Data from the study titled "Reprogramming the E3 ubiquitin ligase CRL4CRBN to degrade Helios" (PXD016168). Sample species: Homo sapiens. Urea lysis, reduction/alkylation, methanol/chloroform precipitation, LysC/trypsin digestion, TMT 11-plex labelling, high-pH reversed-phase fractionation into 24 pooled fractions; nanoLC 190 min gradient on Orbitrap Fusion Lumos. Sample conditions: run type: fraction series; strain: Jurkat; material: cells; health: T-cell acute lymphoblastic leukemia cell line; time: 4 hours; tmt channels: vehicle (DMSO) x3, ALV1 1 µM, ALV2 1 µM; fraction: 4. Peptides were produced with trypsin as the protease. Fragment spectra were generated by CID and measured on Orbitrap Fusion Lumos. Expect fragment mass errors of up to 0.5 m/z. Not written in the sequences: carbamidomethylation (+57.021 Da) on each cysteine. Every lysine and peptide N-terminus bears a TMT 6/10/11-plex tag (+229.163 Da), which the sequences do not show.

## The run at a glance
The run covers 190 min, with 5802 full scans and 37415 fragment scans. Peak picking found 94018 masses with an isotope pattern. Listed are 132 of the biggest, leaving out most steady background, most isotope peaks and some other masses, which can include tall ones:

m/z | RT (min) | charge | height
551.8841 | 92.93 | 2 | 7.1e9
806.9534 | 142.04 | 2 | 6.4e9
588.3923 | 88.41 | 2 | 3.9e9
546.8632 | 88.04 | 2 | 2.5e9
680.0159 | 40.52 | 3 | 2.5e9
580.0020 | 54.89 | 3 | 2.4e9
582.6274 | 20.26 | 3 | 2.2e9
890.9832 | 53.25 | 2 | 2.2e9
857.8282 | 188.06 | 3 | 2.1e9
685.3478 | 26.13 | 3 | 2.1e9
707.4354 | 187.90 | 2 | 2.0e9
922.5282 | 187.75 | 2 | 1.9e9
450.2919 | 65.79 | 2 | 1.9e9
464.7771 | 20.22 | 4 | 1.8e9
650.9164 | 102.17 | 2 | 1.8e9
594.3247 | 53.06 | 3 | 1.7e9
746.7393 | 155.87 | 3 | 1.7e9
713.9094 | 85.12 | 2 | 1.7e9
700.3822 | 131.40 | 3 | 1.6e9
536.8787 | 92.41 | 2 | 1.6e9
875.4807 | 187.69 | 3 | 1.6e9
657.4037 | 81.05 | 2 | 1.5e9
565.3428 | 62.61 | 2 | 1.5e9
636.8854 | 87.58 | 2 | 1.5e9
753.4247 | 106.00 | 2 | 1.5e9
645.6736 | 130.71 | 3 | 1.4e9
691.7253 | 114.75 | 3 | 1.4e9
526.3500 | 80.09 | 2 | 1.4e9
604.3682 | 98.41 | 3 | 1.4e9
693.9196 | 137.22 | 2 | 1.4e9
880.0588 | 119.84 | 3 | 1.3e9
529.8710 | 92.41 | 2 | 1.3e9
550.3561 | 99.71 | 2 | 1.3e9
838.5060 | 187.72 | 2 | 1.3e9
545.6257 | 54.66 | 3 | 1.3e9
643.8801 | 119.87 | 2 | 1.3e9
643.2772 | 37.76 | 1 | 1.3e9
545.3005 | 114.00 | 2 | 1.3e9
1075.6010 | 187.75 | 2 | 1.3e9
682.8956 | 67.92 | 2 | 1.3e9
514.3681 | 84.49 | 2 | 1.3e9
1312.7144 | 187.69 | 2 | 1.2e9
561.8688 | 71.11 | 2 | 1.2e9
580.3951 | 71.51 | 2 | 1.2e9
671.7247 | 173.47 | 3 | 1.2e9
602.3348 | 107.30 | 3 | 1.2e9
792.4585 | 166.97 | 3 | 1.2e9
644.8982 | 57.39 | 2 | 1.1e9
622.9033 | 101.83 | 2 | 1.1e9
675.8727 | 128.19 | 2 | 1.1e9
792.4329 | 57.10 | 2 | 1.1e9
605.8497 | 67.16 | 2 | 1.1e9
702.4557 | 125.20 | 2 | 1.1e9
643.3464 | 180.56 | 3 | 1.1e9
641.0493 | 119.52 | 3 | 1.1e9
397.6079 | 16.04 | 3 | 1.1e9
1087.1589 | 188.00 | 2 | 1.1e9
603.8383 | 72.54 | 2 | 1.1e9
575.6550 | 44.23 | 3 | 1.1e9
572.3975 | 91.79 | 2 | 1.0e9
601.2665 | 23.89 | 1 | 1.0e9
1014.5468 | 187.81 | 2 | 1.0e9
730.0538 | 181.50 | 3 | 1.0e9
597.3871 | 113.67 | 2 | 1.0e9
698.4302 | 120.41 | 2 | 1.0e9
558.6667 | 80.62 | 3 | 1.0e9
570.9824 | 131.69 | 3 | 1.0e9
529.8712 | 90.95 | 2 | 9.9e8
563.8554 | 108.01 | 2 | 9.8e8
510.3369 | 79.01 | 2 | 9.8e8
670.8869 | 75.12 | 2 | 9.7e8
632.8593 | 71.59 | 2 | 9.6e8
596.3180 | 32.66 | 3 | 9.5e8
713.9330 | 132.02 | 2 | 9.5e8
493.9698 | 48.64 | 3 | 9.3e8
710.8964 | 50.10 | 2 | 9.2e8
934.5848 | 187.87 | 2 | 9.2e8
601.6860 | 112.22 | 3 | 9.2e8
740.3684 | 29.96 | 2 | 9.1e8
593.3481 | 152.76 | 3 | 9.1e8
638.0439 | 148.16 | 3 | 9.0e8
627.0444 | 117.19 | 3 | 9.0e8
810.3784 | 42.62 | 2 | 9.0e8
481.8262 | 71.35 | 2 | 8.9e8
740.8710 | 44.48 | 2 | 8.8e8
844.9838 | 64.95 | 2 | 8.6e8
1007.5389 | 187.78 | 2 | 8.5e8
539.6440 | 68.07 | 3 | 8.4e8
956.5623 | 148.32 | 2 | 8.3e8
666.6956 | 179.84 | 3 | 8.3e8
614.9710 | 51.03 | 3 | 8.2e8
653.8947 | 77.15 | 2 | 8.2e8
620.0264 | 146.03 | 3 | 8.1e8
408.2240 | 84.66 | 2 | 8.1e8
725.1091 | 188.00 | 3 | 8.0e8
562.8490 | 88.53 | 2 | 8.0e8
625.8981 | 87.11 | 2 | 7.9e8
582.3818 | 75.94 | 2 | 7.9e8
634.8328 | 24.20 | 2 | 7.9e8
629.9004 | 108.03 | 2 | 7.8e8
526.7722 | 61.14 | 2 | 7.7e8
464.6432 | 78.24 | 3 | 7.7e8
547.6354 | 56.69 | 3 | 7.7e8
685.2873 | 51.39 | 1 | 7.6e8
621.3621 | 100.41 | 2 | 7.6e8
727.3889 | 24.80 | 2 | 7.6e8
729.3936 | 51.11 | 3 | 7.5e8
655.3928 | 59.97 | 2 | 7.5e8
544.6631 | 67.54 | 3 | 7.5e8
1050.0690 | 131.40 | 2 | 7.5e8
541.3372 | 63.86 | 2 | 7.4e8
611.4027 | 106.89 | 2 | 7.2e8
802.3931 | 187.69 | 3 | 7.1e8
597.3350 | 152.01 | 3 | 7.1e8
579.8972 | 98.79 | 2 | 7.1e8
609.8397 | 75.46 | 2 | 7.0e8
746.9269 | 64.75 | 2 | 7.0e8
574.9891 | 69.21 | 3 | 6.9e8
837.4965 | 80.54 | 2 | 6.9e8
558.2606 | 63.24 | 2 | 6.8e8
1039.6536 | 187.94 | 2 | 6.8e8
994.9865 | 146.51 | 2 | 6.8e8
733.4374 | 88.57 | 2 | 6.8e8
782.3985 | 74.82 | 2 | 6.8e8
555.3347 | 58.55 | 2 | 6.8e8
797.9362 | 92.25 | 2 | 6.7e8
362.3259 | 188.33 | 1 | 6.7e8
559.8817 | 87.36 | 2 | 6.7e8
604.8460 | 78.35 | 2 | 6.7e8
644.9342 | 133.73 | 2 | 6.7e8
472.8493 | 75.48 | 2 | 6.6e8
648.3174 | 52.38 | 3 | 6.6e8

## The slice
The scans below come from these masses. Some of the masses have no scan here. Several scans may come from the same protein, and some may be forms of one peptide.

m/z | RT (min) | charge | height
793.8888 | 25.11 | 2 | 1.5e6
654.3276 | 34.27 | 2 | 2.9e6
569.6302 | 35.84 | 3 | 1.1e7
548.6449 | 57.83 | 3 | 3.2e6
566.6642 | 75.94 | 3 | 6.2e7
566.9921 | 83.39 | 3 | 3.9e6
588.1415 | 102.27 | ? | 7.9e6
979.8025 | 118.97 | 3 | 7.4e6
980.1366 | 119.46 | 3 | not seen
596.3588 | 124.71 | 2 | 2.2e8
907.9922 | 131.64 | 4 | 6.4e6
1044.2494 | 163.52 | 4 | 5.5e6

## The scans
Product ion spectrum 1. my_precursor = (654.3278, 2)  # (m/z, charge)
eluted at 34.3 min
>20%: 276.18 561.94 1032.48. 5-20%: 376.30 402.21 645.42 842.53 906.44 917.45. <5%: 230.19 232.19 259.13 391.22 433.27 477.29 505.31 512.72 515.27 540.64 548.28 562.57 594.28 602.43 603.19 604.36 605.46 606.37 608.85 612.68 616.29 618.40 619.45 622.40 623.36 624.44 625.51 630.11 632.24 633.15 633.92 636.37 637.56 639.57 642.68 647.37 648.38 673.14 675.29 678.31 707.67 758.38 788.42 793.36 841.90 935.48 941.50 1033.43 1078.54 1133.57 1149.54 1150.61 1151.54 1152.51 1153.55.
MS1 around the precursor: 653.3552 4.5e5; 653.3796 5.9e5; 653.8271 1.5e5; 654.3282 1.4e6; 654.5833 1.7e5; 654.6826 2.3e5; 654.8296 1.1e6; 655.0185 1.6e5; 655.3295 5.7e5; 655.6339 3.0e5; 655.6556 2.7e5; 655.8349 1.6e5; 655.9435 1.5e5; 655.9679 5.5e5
Matched peaks:
276.18,y2
391.22,y3
402.21,b2
645.42,parent-H2O^2
675.29,b4
788.42,b5
906.44,y7
917.45,b6
1032.48,b7
1033.43,b7 isotope
1133.57,b8
Top hit: GDLCLEDTR (almost certain)

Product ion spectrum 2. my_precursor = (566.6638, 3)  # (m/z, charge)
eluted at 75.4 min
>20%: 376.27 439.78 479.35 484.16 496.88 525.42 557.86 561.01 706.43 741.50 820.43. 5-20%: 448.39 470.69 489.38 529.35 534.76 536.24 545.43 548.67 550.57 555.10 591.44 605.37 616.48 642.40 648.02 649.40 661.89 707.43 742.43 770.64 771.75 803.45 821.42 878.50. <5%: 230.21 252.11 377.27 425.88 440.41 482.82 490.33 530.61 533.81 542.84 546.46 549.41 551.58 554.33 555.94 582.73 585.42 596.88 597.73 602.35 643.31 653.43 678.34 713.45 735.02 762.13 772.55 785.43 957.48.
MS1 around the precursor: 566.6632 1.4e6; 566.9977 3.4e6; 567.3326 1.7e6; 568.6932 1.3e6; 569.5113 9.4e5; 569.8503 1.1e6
Matched peaks:
376.27,y1
377.27,y1 isotope
439.78,b6^2
479.35,y6^2
489.38,y2
490.33,y2 isotope
496.88,b7^2
525.42,b8^2
529.35,b3
561.01,parent-H2O^3
585.42,y8^2
605.37,b9^2
642.40,b4
643.31,b4 isotope
649.40,y3
661.89,b10^2
678.34,y10^2
706.43,y4
707.43,y4 isotope
741.50,b5
742.43,b5 isotope
803.45,y5-NH3
820.43,y5
821.42,y5 isotope
878.50,b6
957.48,y6
Top hit: LGELVHNGCIK (almost certain)

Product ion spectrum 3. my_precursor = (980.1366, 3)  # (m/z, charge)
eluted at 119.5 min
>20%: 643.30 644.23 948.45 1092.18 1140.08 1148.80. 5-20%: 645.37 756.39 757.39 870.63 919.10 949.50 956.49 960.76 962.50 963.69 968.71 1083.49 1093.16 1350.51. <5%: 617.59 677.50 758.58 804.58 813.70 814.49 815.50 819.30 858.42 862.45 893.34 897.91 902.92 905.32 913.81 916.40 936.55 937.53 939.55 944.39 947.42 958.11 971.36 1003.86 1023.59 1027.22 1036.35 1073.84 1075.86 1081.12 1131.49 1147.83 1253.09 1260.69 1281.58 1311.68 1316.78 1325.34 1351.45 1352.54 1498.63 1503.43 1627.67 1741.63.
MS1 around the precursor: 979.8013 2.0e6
Matched peaks:
643.30,y5
756.39,y6
1260.69,b21^2
1311.68,y11
1350.51,b11
1351.45,b11 isotope
Top hit: EQSSSEDTDAAFELNSQLLPQENR isolated at M+1 (about even); EQ[+0.9840]SSSEDTDAAFELNSQLLPQENR (less likely)

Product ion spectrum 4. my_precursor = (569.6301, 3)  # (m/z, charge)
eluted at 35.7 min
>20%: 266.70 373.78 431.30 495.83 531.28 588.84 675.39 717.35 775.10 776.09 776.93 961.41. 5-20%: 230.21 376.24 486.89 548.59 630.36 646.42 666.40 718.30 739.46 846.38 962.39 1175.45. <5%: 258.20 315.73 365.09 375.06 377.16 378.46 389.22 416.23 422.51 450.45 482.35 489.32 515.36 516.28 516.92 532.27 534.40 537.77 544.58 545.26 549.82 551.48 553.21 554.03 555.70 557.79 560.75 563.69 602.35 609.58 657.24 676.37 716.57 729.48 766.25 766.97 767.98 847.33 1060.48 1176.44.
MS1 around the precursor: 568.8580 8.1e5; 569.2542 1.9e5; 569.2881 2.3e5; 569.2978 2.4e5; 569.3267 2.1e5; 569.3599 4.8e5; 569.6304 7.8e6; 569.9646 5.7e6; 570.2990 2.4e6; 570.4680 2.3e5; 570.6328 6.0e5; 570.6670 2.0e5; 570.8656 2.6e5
Matched peaks:
266.70,y2^2
373.78,y4^2
376.24,y1
377.16,y1 isotope
416.23,b1
431.30,y5^2
486.89,y6-H2O^2
495.83,y6^2
515.36,y2-NH3
531.28,b2
553.21,y7^2
588.84,y8^2
602.35,b3
630.36,y3-NH3
646.42,y9^2
666.40,b9^2
717.35,b4
718.30,b4 isotope
846.38,b5
847.33,b5 isotope
961.41,b6
962.39,b6 isotope
1060.48,b7
1175.45,b8
1176.44,b8 isotope
Top hit: WDADEDVDRK (almost certain)

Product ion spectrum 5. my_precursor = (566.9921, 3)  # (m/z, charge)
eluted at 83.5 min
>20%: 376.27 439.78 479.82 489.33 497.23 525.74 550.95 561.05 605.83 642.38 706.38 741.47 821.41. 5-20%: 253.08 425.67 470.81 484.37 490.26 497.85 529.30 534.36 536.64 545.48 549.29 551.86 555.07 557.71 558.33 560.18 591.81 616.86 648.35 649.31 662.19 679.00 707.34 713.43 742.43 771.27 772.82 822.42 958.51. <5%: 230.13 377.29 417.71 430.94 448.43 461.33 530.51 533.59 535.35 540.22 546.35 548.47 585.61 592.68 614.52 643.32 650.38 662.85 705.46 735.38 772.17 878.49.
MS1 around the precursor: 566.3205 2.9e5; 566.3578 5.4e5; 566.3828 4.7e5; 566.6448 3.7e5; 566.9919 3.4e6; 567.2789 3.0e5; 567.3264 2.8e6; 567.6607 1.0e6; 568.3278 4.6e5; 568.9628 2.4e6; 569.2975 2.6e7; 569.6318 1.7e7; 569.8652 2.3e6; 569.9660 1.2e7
Against scan 2, this peptide measures about 0.98 Da heavier. The peaks in common include that scan's b8^2, b9^2, b10^2, y1, y2, y3, y4 and y6^2.
Matched peaks:
376.27,y1
377.29,y1 isotope
439.78,b6^2
479.82,y6^2
489.33,y2
490.26,y2 isotope
497.23,b7^2
525.74,b8^2
529.30,b3 or y7^2
561.05,parent-H2O^3
605.83,b9^2
642.38,b4
643.32,b4 isotope
649.31,y3
662.19,b10^2
679.00,y10^2
706.38,y4
707.34,y4 isotope
741.47,b5
742.43,b5 isotope
821.41,y5
822.42,y5 isotope
878.49,b6
958.51,y6
Top hit: LGELVHN[+0.9840]GCIK (almost certain)

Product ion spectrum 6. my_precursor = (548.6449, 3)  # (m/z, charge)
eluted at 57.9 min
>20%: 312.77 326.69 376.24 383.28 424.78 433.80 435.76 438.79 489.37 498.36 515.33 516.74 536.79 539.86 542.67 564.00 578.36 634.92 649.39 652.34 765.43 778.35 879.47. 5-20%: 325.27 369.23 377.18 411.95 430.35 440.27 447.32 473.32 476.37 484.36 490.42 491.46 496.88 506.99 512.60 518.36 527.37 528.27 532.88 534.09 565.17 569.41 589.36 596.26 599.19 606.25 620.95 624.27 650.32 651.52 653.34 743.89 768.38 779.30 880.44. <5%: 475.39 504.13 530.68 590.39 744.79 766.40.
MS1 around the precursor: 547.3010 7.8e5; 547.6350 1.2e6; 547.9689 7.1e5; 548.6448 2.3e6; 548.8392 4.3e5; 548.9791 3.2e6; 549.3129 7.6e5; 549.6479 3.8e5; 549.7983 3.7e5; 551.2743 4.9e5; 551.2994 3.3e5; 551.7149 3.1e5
Matched peaks:
325.27,y3^2
326.69,b4^2
376.24,y1
377.18,y1 isotope
383.28,b5^2
424.78,b6-H2O^2
433.80,b6^2
440.27,y5^2
489.37,y2
490.42,y2 isotope
496.88,y6^2
498.36,b7^2
515.33,b3
542.67,parent-H2O^3
569.41,b8-H2O^2
578.36,b8^2
634.92,b9^2
649.39,y3
650.32,y3 isotope
652.34,b4
653.34,b4 isotope
765.43,b5
766.40,b5 isotope
778.35,y4
779.30,y4 isotope
879.47,y5
880.44,y5 isotope
Top hit: IGDHITECLK (almost certain)

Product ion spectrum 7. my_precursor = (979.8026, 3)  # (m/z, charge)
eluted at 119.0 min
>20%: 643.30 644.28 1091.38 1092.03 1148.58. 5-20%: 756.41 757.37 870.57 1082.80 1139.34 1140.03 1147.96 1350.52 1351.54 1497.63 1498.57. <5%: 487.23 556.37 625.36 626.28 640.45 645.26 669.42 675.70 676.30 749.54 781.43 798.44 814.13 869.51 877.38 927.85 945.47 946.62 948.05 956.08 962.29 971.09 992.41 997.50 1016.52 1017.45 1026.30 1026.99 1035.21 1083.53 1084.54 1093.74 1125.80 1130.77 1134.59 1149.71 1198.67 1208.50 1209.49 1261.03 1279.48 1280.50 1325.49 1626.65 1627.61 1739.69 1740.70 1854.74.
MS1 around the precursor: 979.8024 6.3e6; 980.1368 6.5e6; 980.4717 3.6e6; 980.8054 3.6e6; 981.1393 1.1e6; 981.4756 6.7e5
Matched peaks:
487.23,b2
626.28,y5-NH3
643.30,y5
644.28,y5 isotope
749.54,b12^2
756.41,y6
757.37,y6 isotope
869.51,y7
870.57,b14^2
877.38,b6
992.41,b7
1035.21,b17^2
1091.38,b18^2
1139.34,y20^2 or b19-H2O^2
1140.03,b19-NH3^2
1147.96,b19^2
1208.50,b9
1209.49,b9 isotope
1279.48,b10
1280.50,b10 isotope
1350.52,b11
1351.54,b11 isotope
1497.63,b12
1498.57,b12 isotope
1626.65,b13
1627.61,b13 isotope
1739.69,b14
1740.70,b14 isotope
Top hit: EQSSSEDTDAAFELNSQLLPQENR (almost certain)

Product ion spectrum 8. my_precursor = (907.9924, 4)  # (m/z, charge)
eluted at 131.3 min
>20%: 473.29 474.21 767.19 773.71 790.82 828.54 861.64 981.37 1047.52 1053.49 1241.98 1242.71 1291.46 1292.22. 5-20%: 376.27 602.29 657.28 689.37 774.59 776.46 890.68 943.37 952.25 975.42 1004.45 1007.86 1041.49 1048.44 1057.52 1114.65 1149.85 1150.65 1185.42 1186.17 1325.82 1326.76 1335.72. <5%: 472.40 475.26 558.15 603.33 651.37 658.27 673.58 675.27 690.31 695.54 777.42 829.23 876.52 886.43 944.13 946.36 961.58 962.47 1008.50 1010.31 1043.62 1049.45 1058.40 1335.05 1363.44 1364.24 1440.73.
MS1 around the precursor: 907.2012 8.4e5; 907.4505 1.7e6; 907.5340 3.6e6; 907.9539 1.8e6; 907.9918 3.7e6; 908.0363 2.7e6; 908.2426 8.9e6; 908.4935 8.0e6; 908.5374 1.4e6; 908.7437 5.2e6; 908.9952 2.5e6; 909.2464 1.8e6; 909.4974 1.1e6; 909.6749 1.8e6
Matched peaks:
376.27,y1
473.29,y2
474.21,y2 isotope
602.29,y3
603.33,y3 isotope
689.37,y4
690.31,y4 isotope
773.71,b13^2
776.46,y5
777.42,y5 isotope
961.58,y7
1043.62,b8-H2O
1057.52,b18^2 or y29^3
1149.85,b20^2
1185.42,b21^2
1241.98,b22^2
1242.71,y10-H2O
1291.46,b23^2
1363.44,b25^2
1440.73,y26^2
Top hit: ETSTTALQASVARPELEVNAAIVSGQSSEPK (almost certain)

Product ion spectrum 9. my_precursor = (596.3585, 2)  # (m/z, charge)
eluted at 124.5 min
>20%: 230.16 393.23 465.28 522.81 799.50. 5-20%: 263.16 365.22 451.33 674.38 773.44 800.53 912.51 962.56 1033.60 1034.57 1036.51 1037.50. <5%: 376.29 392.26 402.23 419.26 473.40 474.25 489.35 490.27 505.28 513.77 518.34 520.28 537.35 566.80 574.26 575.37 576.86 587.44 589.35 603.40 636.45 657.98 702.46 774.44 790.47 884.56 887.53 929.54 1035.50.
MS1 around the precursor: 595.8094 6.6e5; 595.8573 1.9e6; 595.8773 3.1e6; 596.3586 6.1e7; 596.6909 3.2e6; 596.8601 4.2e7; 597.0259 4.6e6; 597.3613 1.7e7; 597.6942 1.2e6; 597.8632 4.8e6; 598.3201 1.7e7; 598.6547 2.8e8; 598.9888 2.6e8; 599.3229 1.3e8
Matched peaks:
263.16,y2
365.22,a1
393.23,b1
402.23,y3-NH3
419.26,y3
465.28,b6^2
513.77,b7^2
587.44,parent-H2O^2
589.35,y5
603.40,b3
674.38,b4
773.44,b5
774.44,b5 isotope
799.50,y7
800.53,y7 isotope
912.51,b6-NH3
929.54,b6
Top hit: YPLAVRPF (almost certain)

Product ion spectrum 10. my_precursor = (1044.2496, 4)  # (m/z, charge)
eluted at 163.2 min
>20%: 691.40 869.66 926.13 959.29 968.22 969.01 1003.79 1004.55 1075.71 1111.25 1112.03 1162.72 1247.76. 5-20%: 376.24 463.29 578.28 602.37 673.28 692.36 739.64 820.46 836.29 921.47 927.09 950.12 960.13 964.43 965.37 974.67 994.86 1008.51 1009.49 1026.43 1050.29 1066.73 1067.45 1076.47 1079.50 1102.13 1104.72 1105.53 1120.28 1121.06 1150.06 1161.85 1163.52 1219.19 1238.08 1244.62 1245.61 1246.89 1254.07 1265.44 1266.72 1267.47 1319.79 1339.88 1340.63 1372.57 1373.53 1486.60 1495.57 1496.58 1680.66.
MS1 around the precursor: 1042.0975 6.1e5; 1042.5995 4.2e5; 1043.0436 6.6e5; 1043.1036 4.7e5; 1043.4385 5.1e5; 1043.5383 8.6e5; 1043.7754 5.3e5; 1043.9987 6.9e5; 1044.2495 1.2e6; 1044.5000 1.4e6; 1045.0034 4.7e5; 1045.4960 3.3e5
Matched peaks:
376.24,y1
463.29,y2
578.28,y3
673.28,b4
691.40,y4
692.36,y4 isotope
820.46,y5
836.29,b5
921.47,y6
964.43,b7
965.37,b7 isotope
968.22,y16^2
1003.79,y17^2
1008.51,y7
1009.49,y7 isotope
1079.50,b8
1104.72,y19^2
1111.25,b20-H2O^2
1120.28,b20^2
1238.08,y22-H2O^2
1244.62,b23-H2O^2
1254.07,b23^2
1265.44,b10
1339.88,y24^2
1495.57,b12
1496.58,b12 isotope
1680.66,b14
Top hit: GEEQYGADGETEGQGLDTTAPGLMGTEQLSTELDSK isolated at M+1 (almost certain)

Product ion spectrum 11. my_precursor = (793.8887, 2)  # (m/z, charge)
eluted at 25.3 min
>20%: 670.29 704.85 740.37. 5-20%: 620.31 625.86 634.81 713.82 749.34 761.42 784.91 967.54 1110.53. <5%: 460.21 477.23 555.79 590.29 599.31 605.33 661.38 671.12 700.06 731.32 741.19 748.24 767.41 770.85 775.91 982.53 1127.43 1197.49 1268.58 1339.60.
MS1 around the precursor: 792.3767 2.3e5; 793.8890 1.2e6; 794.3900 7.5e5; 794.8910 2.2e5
Matched peaks:
477.23,y6
620.31,b3
784.91,parent-H2O^2
967.54,y12
982.53,b7
1110.53,b9
1197.49,b10
1268.58,b11
1339.60,b12
Top hit: TECPPPAGASAASAA (highly likely)

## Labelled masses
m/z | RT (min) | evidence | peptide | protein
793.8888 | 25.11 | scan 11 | TECPPPAGASAASAA | GID4
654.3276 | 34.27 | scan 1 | GDLCLEDTR | PDE7A
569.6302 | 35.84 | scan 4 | WDADEDVDRK | GID4
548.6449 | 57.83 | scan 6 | IGDHITECLK | CHD1
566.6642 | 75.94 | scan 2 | LGELVHNGCIK | CHD1
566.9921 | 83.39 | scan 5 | LGELVHN[+0.9840]GCIK | CHD1
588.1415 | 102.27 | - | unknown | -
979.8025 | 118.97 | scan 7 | EQSSSEDTDAAFELNSQLLPQENR | PDE7A
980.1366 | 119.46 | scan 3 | EQSSSEDTDAAFELNSQLLPQENR isolated at M+1 (only a guess) | PDE7A, if the peptide is right
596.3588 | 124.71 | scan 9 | YPLAVRPF | DARS1
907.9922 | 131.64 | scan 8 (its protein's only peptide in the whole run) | ETSTTALQASVARPELEVNAAIVSGQSSEPK | NCOA6 (rests on one peptide)
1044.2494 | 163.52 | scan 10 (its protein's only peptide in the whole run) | GEEQYGADGETEGQGLDTTAPGLMGTEQLSTELDSK isolated at M+1 | NCOA6 (rests on one peptide)

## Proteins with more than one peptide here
- Scans 1 and 7: 2 peptides of High affinity 3',5'-cyclic-AMP phosphodiesterase 7A (PDE7A, Q13946). These scans cover residues 340-348 and 457-480 of its 482 residues. Scan 3 may belong here too.
- Scans 2, 5 and 6: 2 peptides of Chromodomain-helicase-DNA-binding protein 1 (CHD1, O14646). These scans cover residues 1168-1178 and 1454-1463 of its 1710 residues.
- Scans 4 and 11: 2 peptides of Glucose-induced degradation protein 4 homolog (GID4, Q8IVV7). These scans cover residues 88-102 and 191-200 of its 300 residues.
- Scans 8 and 10: 2 peptides of Nuclear receptor coactivator 6 (NCOA6, Q14686). These scans cover residues 1842-1877 and 1974-2004 of its 2063 residues.